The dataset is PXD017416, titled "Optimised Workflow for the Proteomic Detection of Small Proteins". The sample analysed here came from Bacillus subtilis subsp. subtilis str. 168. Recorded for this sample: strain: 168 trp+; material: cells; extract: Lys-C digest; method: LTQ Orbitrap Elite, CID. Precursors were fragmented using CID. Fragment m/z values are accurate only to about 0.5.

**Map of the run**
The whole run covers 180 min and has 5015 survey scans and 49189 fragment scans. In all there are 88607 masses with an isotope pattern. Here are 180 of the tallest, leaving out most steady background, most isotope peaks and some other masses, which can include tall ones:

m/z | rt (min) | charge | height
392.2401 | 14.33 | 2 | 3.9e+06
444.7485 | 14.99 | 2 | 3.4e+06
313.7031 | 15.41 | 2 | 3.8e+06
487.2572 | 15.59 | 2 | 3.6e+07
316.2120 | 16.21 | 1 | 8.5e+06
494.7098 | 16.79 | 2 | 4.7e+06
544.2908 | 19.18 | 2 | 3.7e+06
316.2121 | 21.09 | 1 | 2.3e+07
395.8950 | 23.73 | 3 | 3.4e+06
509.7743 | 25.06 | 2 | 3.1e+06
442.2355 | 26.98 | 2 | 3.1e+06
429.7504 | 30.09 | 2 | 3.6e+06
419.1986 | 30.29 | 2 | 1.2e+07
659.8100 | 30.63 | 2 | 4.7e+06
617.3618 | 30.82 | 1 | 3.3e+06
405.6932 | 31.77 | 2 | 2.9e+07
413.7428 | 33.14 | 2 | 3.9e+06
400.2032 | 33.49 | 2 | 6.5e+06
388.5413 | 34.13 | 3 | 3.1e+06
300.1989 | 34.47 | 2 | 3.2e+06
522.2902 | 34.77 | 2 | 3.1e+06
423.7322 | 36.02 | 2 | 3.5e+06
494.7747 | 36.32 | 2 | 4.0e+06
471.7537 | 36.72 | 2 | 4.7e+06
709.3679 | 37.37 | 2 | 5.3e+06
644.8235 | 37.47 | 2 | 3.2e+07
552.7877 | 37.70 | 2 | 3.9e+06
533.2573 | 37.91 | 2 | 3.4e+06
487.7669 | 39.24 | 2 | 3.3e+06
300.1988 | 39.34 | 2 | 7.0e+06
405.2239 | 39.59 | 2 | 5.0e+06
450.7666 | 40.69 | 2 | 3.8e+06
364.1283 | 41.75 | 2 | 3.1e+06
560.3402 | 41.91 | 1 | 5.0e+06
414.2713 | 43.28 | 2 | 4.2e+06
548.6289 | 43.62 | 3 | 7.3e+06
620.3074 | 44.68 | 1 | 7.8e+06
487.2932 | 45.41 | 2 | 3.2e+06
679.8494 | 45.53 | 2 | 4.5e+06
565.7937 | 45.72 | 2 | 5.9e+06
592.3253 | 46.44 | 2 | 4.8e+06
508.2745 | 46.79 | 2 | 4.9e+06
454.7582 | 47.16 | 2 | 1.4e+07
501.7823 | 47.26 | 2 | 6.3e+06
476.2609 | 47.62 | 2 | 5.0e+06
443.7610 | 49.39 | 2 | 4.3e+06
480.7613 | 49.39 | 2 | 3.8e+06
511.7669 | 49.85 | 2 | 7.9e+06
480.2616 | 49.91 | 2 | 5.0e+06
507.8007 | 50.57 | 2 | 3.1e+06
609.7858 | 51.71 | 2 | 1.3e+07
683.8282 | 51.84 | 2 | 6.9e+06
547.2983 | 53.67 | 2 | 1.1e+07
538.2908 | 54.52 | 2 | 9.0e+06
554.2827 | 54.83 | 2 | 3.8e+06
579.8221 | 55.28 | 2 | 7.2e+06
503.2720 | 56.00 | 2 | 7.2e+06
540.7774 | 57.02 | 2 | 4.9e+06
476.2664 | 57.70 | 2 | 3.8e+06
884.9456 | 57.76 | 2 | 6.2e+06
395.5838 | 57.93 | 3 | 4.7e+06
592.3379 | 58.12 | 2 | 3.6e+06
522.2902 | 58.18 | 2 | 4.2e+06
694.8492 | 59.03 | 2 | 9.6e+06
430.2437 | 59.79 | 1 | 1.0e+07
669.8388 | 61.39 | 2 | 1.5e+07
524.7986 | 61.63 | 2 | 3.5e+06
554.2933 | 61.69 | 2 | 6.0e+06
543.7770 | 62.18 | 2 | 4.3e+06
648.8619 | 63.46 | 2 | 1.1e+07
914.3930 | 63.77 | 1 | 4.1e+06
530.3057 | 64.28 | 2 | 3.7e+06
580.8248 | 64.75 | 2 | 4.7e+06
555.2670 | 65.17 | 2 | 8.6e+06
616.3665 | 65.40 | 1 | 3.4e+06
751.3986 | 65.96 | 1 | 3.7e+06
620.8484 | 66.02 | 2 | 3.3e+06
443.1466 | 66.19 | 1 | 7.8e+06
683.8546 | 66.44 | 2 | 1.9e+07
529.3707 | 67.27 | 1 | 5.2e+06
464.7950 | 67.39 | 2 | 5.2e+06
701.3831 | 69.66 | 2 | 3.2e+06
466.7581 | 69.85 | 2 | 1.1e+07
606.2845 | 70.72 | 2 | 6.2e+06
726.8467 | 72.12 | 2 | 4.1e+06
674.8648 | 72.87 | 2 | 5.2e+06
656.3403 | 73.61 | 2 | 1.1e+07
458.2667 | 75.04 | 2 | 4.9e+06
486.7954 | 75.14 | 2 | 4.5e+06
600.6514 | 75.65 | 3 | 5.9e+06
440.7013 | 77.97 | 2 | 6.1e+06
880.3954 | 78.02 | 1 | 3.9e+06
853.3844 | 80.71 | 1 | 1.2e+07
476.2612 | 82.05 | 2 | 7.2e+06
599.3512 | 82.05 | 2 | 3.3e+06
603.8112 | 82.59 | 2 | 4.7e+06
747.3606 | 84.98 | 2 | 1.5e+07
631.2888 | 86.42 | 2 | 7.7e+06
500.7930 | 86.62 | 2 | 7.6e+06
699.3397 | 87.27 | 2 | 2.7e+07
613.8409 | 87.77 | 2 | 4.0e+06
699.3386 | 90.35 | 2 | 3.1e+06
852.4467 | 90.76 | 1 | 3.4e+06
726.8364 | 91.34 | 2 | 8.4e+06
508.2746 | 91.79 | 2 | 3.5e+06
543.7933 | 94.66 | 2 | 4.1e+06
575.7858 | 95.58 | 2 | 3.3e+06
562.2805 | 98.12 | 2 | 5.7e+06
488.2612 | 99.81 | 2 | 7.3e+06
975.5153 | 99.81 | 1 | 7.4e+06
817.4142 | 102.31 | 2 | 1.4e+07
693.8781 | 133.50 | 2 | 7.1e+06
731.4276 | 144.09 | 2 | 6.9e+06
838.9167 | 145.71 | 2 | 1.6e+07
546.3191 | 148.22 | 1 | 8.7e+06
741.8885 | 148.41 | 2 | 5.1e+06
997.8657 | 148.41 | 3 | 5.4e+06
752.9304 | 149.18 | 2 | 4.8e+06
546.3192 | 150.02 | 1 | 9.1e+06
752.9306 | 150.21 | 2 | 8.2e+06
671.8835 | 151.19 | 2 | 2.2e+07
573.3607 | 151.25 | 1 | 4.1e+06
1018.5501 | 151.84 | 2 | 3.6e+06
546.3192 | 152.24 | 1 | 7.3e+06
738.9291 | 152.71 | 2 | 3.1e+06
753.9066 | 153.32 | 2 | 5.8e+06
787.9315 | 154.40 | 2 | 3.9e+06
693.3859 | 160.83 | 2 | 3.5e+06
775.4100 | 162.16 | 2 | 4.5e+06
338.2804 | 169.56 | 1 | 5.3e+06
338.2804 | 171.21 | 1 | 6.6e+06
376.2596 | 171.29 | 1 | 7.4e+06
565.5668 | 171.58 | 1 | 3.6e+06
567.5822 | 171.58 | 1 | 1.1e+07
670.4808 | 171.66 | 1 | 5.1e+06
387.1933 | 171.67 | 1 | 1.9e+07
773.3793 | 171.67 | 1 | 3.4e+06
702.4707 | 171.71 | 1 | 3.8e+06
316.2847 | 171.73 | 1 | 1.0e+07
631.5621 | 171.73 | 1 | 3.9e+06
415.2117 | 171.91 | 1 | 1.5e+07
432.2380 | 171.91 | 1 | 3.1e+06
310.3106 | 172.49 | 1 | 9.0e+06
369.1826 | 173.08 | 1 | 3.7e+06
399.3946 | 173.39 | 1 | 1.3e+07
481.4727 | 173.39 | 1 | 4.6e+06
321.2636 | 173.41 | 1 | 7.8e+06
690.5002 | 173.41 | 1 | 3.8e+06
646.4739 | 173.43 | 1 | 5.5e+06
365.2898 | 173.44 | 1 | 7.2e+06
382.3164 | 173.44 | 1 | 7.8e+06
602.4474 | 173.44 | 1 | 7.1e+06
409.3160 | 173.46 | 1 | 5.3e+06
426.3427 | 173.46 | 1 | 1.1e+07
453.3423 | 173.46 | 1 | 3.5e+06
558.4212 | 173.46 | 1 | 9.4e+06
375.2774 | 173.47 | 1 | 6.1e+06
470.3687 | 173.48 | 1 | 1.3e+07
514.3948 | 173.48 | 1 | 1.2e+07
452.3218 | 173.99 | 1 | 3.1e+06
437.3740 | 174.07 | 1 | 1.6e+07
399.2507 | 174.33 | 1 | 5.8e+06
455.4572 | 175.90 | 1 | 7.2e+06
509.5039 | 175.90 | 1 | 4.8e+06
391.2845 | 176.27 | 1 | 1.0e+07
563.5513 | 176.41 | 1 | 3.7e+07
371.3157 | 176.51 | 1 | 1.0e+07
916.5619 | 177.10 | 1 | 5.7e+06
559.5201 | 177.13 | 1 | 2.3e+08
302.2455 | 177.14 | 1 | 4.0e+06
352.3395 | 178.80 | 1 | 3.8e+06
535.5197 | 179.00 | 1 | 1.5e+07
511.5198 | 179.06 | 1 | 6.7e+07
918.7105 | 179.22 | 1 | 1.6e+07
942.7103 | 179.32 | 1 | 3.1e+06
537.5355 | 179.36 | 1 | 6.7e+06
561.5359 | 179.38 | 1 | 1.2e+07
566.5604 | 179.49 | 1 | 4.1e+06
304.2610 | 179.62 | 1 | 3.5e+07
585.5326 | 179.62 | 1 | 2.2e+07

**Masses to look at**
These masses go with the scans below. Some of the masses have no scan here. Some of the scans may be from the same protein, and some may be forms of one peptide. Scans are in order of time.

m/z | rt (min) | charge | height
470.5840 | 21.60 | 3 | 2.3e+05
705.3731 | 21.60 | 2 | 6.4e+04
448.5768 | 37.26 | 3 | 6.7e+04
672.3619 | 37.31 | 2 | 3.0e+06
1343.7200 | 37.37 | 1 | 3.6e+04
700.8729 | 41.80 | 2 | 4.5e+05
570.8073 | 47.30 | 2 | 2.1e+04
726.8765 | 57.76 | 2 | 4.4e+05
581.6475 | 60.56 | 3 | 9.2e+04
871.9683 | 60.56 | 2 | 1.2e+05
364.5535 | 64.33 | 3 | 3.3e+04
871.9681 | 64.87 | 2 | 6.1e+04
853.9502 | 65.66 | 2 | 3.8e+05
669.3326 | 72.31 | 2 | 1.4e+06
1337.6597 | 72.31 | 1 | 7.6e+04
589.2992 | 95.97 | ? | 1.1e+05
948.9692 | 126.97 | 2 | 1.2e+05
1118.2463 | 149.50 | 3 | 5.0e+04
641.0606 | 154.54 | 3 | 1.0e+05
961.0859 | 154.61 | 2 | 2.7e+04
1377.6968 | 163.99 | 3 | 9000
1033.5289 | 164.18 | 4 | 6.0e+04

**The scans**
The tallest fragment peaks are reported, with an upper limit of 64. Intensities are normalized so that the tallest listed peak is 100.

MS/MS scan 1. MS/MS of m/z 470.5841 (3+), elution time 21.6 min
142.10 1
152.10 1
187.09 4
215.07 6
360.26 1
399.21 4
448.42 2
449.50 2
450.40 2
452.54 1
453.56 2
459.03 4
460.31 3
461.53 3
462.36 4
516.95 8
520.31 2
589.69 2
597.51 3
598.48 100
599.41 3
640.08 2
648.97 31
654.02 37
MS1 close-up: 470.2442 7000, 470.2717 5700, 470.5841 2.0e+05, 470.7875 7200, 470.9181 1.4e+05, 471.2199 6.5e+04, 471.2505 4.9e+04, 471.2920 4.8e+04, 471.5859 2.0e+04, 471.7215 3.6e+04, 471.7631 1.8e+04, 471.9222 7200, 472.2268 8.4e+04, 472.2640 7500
Matched peaks: 460.31 (y8^2) | 516.95 (y9^2 +I) | 598.48 (y10^2 +Y) | 648.97 (y11^2 +T) | 215.07 (b2 +LT) | 187.09 (a2)
Proposed peptide: LTYIRNENTGTK (confidence 90%)

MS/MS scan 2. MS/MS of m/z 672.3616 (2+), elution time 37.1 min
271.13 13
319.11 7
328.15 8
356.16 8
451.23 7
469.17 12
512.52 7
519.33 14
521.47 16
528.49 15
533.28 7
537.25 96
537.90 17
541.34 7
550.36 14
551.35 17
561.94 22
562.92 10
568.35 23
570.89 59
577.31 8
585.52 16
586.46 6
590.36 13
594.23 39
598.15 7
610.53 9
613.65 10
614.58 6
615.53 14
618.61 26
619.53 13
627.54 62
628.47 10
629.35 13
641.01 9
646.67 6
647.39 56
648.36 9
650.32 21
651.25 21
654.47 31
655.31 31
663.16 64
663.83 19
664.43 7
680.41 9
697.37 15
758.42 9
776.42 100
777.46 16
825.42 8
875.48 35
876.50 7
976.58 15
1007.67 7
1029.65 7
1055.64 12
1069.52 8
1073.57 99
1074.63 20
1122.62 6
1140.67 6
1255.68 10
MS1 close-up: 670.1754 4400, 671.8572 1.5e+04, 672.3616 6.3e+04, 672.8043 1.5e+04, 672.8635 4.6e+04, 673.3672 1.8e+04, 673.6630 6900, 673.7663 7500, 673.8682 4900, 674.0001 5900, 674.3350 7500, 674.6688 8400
Matched peaks: 319.11 (y3 +TAK) | 519.33 (y5 +TV) | 590.36 (y6 +A) | 647.39 (y7 +G) | 776.42 (y8 +E) | 875.48 (y9 +V) | 976.58 (y10 +T) | 1073.57 (y11 +P) | 537.25 (y11^2) | 594.23 (y12^2 +N) | 271.13 (b3 +VGN) | 469.17 (b5 +PT) | 568.35 (b6 +V) | 697.37 (b7 +E) | 825.42 (b9 +GA) | 629.35 (y7-18) | 758.42 (y8-18) | 1055.64 (y11-18) | 528.49 (y11-18^2) | 451.23 (b5-18) | 550.36 (b6-18) | 551.35 (b6-17) | 680.41 (b7-17) | 1007.67 (b11-18) | 663.16 (precursor-18^2) | 648.36 (y7 M+1) | 777.46 (y8 M+1) | 876.50 (y9 M+1) | 1074.63 (y11 M+1)
Proposed peptide: VGNPTVEGATVTAK (confidence 99%)

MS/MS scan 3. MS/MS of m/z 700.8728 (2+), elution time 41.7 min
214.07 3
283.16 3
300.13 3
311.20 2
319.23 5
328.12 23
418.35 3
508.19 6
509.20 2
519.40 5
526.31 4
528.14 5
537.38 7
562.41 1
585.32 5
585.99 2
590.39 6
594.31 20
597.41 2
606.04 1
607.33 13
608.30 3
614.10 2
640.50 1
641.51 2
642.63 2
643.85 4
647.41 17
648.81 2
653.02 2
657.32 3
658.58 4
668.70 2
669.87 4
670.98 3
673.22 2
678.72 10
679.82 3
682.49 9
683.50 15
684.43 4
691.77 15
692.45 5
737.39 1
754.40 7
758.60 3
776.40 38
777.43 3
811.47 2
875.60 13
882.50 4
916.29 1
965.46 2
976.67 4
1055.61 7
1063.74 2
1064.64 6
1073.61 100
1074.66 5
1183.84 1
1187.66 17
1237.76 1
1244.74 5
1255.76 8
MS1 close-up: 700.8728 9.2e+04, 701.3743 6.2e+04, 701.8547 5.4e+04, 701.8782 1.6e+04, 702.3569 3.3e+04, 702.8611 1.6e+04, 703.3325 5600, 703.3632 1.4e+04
Relative to scan 2, the neutral mass is about 57.02 Da heavier. Shared peaks include that scan's y6, y7, y8, y9, y10, y11, y11^2 and y12^2. Shifted by that mass: scan 2's b3 to 328.12, b5 to 526.31, b7 to 754.40, b9 to 882.50.
Matched peaks: 319.23 (y3 +TAK) | 418.35 (y4 +V) | 519.40 (y5 +T) | 590.39 (y6 +A) | 647.41 (y7 +G) | 776.40 (y8 +E) | 875.60 (y9 +V) | 976.67 (y10 +T) | 1073.61 (y11 +P) | 537.38 (y11^2) | 1187.66 (y12 +N) | 594.31 (y12^2) | 1244.74 (y13 +G) | 214.07 (b2 +(cam)-VG) | 328.12 (b3 +N) | 526.31 (b5 +PT) | 754.40 (b7 +VE) | 811.47 (b8 +G) | 882.50 (b9 +A) | 1055.61 (y11-18) | 311.20 (b3-17) | 508.19 (b5-18) | 607.33 (b6-18) | 737.39 (b7-17) | 965.46 (b10-18) | 1064.64 (b11-18) | 300.13 (a3) | 597.41 (a6) | 691.77 (precursor-18^2) | 777.43 (y8 M+1) | 1074.66 (y11 M+1)
Proposed peptide: (cam)-VGNPTVEGATVTAK (confidence 80%)

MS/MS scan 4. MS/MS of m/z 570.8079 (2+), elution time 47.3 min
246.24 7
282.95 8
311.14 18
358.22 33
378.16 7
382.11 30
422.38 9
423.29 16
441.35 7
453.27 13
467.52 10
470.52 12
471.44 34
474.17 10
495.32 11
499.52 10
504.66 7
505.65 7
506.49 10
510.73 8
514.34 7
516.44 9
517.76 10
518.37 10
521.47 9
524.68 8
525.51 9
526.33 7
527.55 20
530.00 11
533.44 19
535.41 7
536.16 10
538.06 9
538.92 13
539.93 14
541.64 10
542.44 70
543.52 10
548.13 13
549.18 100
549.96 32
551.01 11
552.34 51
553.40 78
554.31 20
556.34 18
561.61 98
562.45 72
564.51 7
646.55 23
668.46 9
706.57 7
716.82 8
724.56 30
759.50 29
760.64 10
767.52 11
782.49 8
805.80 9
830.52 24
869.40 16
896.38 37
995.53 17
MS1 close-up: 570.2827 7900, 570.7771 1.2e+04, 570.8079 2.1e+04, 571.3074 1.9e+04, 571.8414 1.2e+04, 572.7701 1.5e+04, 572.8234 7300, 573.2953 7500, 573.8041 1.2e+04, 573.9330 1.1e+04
Matched peaks: 533.44 (y5) | 646.55 (y6 +I) | 759.50 (y7 +I) | 830.52 (y8 +A) | 311.14 (b2 +M(ox)Y) | 382.11 (b3 +A) | 495.32 (b4 +I) | 561.61 (precursor-18^2) | 760.64 (y7 M+1)
Proposed peptide: M(ox)YAIIK(carb)TGGK (confidence 20%) or M(ox)YAIIKTGGK(carb) (confidence 15%)
The fragments leave the site open.

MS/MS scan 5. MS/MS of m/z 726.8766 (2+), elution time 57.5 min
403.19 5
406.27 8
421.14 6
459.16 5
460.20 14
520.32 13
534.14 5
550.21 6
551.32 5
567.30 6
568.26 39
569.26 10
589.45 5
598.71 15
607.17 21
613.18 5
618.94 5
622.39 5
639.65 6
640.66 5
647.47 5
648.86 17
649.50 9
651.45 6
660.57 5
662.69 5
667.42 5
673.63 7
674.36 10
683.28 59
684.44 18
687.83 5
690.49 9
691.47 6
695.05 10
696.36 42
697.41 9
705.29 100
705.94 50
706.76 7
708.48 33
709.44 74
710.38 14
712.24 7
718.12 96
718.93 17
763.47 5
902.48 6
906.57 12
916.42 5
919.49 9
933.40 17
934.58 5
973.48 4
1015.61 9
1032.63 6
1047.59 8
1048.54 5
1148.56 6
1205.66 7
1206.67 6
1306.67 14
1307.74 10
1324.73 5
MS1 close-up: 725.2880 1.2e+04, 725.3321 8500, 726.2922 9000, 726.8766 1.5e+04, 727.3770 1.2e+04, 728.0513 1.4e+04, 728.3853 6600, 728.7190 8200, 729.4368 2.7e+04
Against scan 1, this peptide measures about 43.01 Da heavier. Recurring here: that scan's y8^2, y10^2 and y11^2.
Matched peaks: 406.27 (y4) | 520.32 (y5 +N) | 649.50 (y6 +E) | 763.47 (y7 +N) | 919.49 (y8 +R) | 460.20 (y8^2) | 1032.63 (y9 +I) | 598.71 (y10^2 +Y) | 648.86 (y11^2 +T) | 421.14 (b3 +(carb)-LTY) | 534.14 (b4 +I) | 690.49 (b5 +R) | 933.40 (b7 +NE) | 1047.59 (b8 +N) | 1148.56 (b9 +T) | 1205.66 (b10 +G) | 1306.67 (b11 +T) | 902.48 (y8-17) | 1015.61 (y9-17) | 403.19 (b3-18) | 916.42 (b7-17) | 718.12 (precursor-18^2) | 934.58 (b7 M+1) | 1048.54 (b8 M+1) | 1206.67 (b10 M+1) | 1307.74 (b11 M+1)
Proposed peptide: (carb)-LTYIRNENTGTK (confidence 85%)

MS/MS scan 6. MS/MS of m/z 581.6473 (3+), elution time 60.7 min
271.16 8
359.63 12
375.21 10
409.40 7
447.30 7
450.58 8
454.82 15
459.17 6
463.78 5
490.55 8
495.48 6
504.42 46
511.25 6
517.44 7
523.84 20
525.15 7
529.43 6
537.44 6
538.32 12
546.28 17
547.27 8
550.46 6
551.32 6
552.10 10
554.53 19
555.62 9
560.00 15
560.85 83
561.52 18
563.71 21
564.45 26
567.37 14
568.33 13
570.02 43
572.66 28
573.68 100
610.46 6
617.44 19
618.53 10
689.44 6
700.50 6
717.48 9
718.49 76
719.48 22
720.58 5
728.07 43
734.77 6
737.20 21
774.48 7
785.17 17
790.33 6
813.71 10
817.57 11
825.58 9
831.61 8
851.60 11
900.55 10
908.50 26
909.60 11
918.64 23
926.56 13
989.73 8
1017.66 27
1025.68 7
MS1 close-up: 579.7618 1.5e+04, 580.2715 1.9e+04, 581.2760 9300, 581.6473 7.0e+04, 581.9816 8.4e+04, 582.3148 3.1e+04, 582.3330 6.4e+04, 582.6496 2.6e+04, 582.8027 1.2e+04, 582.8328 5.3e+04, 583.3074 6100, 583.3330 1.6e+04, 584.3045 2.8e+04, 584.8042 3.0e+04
Against scan 2, this peptide measures about 399.21 Da heavier. Recurring here: that scan's b3 and b9. Shifted by that mass, divided by the ion's charge: scan 2's y3 to 718.49 (y6 here), y5 to 918.64 (y8 here), y6 to 989.73 (y9 here), y11^2 to 737.20 (y14^2 here).
Matched peaks: 375.21 (y3 +VEK) | 546.28 (y4 +K(carb)) | 617.44 (y5 +A) | 718.49 (y6 +T) | 817.57 (y7 +V) | 409.40 (y7^2) | 918.64 (y8 +T) | 989.73 (y9 +A) | 495.48 (y9^2) | 523.84 (y10^2 +G) | 737.20 (y14^2) | 271.16 (b3 +VGN) | 825.58 (b9) | 926.56 (b10 +T) | 463.78 (b10^2) | 1025.68 (b11 +V) | 563.71 (b12^2 +T) | 700.50 (y6-18) | 900.55 (y8-18) | 728.07 (y14-18^2) | 785.17 (y15-18^2) | 550.46 (b6-18) | 551.32 (b6-17) | 908.50 (b10-18) | 454.82 (b10-18^2) | 504.42 (b11-18^2) | 547.27 (y4 M+1) | 618.53 (y5 M+1) | 719.48 (y6 M+1) | 909.60 (b10-18 M+1)
Proposed peptide: VGNPTVEGATVTAK(carb)VEK (confidence 90%)

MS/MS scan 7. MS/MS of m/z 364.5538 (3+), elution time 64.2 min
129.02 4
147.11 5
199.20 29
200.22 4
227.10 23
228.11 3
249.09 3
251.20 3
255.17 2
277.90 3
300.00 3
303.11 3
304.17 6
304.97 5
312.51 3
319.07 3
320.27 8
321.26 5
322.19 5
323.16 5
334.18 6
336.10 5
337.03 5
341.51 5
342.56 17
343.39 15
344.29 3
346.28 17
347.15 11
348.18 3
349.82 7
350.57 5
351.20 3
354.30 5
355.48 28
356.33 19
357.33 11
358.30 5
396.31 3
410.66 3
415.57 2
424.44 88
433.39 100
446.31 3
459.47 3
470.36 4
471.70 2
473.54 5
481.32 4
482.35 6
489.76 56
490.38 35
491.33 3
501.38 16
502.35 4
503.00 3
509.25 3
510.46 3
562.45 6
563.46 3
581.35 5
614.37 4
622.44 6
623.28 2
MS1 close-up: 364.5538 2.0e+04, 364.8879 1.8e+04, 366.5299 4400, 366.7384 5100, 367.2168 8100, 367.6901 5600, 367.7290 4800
Matched peaks: 147.11 (y1 +K) | 470.36 (y4 +LPL) | 433.39 (y7^2 +EEH) | 489.76 (y8^2 +L) | 227.10 (b2 +LL) | 622.44 (b5 +EEH) | 424.44 (y7-18^2) | 199.20 (a2) | 623.28 (b5 M+1)
Proposed peptide: LLEEHLPLK (confidence 99%)

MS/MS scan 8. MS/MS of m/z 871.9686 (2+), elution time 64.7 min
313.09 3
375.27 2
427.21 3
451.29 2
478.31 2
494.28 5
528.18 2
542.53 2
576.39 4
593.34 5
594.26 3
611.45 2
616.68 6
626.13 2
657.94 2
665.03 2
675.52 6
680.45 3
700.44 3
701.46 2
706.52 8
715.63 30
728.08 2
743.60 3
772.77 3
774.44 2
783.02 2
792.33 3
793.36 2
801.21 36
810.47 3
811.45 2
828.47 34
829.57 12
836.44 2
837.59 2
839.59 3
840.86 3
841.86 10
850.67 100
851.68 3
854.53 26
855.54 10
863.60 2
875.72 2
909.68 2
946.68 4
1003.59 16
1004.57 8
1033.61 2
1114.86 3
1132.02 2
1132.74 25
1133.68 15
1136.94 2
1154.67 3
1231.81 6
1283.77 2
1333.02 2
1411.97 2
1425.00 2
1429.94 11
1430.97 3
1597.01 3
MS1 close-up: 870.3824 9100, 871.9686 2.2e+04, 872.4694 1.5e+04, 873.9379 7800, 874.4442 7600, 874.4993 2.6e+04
Matched peaks: 375.27 (y3 +VEK) | 675.52 (y6 +TAK) | 774.44 (y7 +V) | 875.72 (y8 +T) | 946.68 (y9 +A) | 1003.59 (y10 +G) | 1132.74 (y11 +E) | 1231.81 (y12 +V) | 616.68 (y12^2) | 1429.94 (y14 +PT) | 715.63 (y14^2) | 772.77 (y15^2 +N) | 801.21 (y16^2 +G) | 611.45 (b6) | 1597.01 (b16) | 1114.86 (y11-18) | 1411.97 (y14-18) | 706.52 (y14-18^2) | 494.28 (b5-18) | 593.34 (b6-18) | 594.26 (b6-18 M+1) | 1004.57 (y10 M+1) | 1133.68 (y11 M+1) | 1430.97 (y14 M+1)
Proposed peptide: (carb)-VGNPTVEGATVTAKVEK (confidence 85%)

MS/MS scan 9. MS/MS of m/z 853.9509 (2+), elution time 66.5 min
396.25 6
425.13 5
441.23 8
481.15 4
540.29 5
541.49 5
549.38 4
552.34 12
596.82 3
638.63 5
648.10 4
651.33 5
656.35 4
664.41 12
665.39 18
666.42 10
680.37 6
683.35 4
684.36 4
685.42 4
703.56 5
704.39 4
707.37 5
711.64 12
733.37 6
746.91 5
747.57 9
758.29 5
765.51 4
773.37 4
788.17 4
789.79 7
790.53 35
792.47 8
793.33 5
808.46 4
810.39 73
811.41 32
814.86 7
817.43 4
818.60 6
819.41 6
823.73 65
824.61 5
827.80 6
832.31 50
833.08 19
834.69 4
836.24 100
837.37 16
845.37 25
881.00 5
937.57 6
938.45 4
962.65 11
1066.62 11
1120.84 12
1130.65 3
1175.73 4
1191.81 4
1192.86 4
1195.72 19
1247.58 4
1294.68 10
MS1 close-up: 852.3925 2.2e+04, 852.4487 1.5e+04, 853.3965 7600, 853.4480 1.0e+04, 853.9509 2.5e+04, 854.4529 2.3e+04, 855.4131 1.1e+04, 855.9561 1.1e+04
Matched peaks: 552.34 (y4) | 441.23 (y7^2 +QTV) | 1066.62 (y9 +EG) | 1195.72 (y10 +E) | 1294.68 (y11 +V) | 396.25 (b3-17) | 810.39 (b7-17) | 811.41 (b7-17 M+1)
Proposed peptide: (carb)-QIKVEEGQTVYIEK (confidence 85%)

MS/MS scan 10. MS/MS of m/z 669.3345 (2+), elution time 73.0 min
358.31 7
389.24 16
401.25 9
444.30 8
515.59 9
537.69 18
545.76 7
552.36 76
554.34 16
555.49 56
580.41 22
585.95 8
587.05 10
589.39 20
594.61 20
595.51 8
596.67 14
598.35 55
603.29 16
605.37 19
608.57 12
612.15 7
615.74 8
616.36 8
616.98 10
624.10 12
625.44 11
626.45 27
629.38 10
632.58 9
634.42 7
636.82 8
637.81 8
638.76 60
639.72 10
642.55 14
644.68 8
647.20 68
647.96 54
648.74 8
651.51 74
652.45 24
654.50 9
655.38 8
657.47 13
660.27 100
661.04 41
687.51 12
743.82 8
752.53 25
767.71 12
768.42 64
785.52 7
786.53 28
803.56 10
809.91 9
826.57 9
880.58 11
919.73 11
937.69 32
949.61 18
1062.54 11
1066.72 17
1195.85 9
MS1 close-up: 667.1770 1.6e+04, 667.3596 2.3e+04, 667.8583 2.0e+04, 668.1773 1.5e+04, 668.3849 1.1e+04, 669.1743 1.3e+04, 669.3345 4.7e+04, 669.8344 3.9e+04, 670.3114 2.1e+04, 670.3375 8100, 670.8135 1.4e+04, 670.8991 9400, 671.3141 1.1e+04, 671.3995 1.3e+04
Relative to scan 9, the neutral mass is about 369.23 Da lighter. Shared peaks include that scan's y4, y9 and y10.
Matched peaks: 389.24 (y3 +IEK) | 552.36 (y4 +Y) | 651.51 (y5 +V) | 752.53 (y6 +T) | 880.58 (y7 +Q) | 937.69 (y8 +G) | 1066.72 (y9 +E) | 1195.85 (y10 +E) | 598.35 (y10^2) | 401.25 (b3 +(carb)-VEE) | 687.51 (b6 +GQT) | 786.53 (b7 +V) | 949.61 (b8 +Y) | 1062.54 (b9 +I) | 634.42 (y5-17) | 768.42 (b7-18) | 660.27 (precursor-18^2) | 652.45 (y5 M+1)
Proposed peptide: (carb)-VEEGQTVYIEK (confidence 90%)

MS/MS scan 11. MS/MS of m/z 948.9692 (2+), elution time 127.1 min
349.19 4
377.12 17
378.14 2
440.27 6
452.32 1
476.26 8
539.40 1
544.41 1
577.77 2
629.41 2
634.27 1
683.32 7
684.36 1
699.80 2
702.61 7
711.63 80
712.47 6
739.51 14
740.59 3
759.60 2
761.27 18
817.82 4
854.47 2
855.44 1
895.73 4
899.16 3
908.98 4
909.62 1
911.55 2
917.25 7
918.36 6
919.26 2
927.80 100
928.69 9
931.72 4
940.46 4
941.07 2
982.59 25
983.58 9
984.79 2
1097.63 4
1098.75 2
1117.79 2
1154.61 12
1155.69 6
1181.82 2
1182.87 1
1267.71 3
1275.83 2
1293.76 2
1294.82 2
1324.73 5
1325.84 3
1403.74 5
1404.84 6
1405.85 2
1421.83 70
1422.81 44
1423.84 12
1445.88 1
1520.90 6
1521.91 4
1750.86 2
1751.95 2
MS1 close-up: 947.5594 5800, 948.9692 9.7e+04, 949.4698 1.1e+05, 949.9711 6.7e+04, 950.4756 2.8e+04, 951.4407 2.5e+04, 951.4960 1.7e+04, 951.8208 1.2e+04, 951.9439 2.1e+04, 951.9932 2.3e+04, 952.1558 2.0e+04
Matched peaks: 452.32 (y4) | 739.51 (y6 +RM) | 854.47 (y7 +D) | 911.55 (y8 +G) | 982.59 (y9 +A) | 1097.63 (y10 +D) | 1154.61 (y11 +G) | 1267.71 (y12 +L) | 1324.73 (y13 +G) | 1421.83 (y14 +P) | 711.63 (y14^2) | 1520.90 (y15 +V) | 761.27 (y15^2) | 899.16 (y17^2 +YI) | 377.12 (b3 +(carb)-GYI) | 476.26 (b4 +V) | 1403.74 (y14-18) | 1404.84 (y14-17) | 702.61 (y14-18^2) | 349.19 (a3) | 378.14 (b3 M+1) | 740.59 (y6 M+1) | 855.44 (y7 M+1) | 983.58 (y9 M+1) | 1098.75 (y10 M+1) | 1155.69 (y11 M+1) | 1325.84 (y13 M+1) | 1405.85 (y14-17 M+1) | 1422.81 (y14 M+1) | 1521.91 (y15 M+1)
Proposed peptide: (carb)-GYIVPGLGDAGDRMFGTK (confidence 90%)

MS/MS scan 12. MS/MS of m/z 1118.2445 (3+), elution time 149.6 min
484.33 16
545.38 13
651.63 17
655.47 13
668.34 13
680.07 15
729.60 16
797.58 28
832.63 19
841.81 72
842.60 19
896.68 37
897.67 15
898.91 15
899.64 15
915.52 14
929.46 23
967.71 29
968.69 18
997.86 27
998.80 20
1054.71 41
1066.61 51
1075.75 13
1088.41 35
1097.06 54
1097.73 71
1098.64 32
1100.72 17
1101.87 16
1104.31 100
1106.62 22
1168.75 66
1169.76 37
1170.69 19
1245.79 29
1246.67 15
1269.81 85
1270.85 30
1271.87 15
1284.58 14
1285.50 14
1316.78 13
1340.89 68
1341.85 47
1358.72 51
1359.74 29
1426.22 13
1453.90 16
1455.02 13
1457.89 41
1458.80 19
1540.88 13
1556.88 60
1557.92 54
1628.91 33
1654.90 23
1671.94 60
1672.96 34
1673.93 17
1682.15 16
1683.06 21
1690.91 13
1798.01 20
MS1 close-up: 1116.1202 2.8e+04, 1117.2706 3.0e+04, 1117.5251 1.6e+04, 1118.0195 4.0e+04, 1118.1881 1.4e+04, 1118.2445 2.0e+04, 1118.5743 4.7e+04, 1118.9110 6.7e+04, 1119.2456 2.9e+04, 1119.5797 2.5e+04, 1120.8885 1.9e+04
Matched peaks: 484.33 (y4) | 797.58 (y7 +EAI) | 896.68 (y8 +V) | 967.71 (y9 +A) | 1054.71 (y10 +S) | 1168.75 (y12 +GG) | 1269.81 (y13 +T) | 1340.89 (y14 +A) | 1453.90 (y15 +L) | 1682.15 (y17 +PM) | 841.81 (y17^2) | 1066.61 (y30^3) | 1245.79 (b10) | 1358.72 (b11 +I) | 680.07 (b11^2) | 1457.89 (b12 +V) | 729.60 (b12^2) | 1556.88 (b13 +V) | 1671.94 (b14 +D) | 832.63 (y17-18^2) | 1654.90 (b14-17) | 897.67 (y8 M+1) | 968.69 (y9 M+1) | 1169.76 (y12 M+1) | 1246.67 (b10 M+1) | 1341.85 (y14 M+1) | 1359.74 (b11 M+1) | 1455.02 (y15 M+1) | 1458.80 (b12 M+1) | 1557.92 (b13 M+1) | 1672.96 (b14 M+1)
Proposed peptide: (carb)-LPSDVEEREFIVVDPMLATGGSAVEAIHSLK (confidence 55%)

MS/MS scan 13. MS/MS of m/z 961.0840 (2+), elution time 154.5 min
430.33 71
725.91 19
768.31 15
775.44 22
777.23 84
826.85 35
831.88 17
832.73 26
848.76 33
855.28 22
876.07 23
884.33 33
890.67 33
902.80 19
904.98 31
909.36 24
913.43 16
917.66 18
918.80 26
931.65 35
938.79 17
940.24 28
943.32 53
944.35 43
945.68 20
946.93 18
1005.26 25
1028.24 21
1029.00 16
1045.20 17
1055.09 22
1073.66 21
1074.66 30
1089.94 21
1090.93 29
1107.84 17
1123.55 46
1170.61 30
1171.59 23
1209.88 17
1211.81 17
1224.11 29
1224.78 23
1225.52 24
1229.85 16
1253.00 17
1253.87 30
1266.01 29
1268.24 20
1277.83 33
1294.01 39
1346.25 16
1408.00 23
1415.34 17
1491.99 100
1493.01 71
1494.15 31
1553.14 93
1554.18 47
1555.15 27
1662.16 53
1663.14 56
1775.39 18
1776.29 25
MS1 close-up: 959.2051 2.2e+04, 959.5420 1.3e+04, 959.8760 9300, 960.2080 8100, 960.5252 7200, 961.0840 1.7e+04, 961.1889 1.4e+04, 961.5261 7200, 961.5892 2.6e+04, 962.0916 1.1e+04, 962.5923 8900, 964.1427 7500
Matched peaks: 430.33 (y4) | 775.44 (y7 +MVD) | 832.73 (y8 +G) | 945.68 (y9 +L) | 1073.66 (y11 +AG) | 1229.85 (y12 +R) | 1553.14 (y15 +PIL) | 777.23 (y15^2) | 826.85 (y16^2 +V) | 876.07 (y17^2 +V) | 904.98 (y18^2 +G) | 848.76 (b8) | 1089.94 (b11 +AGL) | 1277.83 (b13 +GM) | 1491.99 (b15 +VD) | 1662.16 (b17 +GI) | 1775.39 (b18 +L) | 1211.81 (y12-18) | 768.31 (y15-18^2) | 902.80 (b9-17) | 831.88 (b17^2 or b8-17) | 1493.01 (b15 M+1) | 1554.18 (y15 M+1) | 1663.14 (b17 M+1) | 1776.29 (b18 M+1)
Proposed peptide: LGVVPILRAGLGMVDGILK (confidence 99%)

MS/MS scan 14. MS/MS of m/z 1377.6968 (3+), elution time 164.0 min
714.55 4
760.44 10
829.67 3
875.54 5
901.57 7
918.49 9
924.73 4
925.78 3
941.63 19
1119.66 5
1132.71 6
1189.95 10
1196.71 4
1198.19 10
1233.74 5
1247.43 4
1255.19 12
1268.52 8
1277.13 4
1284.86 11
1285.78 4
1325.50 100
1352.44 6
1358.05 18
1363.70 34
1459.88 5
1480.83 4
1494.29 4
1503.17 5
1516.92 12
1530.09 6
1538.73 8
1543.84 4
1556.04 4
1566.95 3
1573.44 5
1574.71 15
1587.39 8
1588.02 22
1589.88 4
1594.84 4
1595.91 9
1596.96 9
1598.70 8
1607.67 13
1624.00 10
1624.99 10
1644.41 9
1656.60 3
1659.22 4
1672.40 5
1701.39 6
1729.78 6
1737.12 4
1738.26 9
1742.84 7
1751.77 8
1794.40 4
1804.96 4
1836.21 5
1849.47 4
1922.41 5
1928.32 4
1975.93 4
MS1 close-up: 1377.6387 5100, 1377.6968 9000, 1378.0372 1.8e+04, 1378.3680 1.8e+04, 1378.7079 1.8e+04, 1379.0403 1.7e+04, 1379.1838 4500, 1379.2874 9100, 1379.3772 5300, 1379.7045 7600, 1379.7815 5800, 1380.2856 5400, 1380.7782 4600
Matched peaks: -
Proposed peptide: unidentified

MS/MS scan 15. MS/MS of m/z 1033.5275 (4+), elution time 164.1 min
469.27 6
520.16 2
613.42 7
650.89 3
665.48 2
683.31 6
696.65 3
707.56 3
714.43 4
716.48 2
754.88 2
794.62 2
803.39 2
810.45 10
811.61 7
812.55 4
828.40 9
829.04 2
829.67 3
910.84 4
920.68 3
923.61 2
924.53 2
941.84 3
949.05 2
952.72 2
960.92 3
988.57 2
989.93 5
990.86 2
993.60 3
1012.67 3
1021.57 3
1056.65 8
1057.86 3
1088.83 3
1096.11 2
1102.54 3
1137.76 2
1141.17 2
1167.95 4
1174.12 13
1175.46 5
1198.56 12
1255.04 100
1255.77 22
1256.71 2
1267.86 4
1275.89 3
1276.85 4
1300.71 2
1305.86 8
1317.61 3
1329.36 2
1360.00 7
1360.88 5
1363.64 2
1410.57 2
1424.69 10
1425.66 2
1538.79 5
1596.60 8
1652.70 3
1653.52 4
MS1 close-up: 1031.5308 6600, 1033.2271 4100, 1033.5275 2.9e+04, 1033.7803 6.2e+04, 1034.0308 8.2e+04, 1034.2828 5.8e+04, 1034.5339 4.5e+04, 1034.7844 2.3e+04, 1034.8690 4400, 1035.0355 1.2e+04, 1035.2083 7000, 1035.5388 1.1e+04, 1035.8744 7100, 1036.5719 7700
Matched peaks: -
Proposed peptide: not identified

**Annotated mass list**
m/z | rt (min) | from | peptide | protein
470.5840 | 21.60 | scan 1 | LTYIRNENTGTK | upp
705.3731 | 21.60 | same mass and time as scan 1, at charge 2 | LTYIRNENTGTK | upp
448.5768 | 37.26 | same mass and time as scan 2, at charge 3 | VGNPTVEGATVTAK | rplU
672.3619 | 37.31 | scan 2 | VGNPTVEGATVTAK | rplU
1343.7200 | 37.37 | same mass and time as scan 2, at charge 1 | VGNPTVEGATVTAK | rplU
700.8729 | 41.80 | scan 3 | (cam)-VGNPTVEGATVTAK (uncertain) | rplU, if the peptide is right
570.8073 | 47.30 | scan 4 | M(ox)YAIIK(carb)TGGK (only a guess) | rplU, if the peptide is right
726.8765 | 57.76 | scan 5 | (carb)-LTYIRNENTGTK | upp
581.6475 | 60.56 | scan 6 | VGNPTVEGATVTAK(carb)VEK | rplU
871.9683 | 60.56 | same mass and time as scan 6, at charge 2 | VGNPTVEGATVTAK(carb)VEK | rplU
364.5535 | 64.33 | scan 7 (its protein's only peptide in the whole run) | LLEEHLPLK | rsmA (rests on one peptide)
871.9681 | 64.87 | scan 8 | (carb)-VGNPTVEGATVTAKVEK | rplU
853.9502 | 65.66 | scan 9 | (carb)-QIKVEEGQTVYIEK | rplU
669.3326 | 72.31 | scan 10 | (carb)-VEEGQTVYIEK | rplU
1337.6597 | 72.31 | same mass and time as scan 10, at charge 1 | (carb)-VEEGQTVYIEK | rplU
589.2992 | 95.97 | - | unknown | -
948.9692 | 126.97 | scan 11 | (carb)-GYIVPGLGDAGDRMFGTK | upp
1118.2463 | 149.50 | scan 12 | (carb)-LPSDVEEREFIVVDPMLATGGSAVEAIHSLK (uncertain) | upp, if the peptide is right
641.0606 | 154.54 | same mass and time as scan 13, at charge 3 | LGVVPILRAGLGMVDGILK | upp
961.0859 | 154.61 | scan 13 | LGVVPILRAGLGMVDGILK | upp
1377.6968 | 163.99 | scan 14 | unknown | -
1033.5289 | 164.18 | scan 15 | unknown | -

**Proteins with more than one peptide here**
- Scans 1, 5, 11 and 13: 3 peptides of Uracil phosphoribosyltransferase (upp, P39149). These scans cover residues 16-27, 72-90 and 192-209 of its 209 residues. Scan 12 may belong here too.
- Scans 2, 6, 8, 9 and 10: 4 peptides of Large ribosomal subunit protein bL21 (rplU, P26908). These scans cover residues 11-24 and 48-64 of its 102 residues. Scans 3 and 4 may belong here too.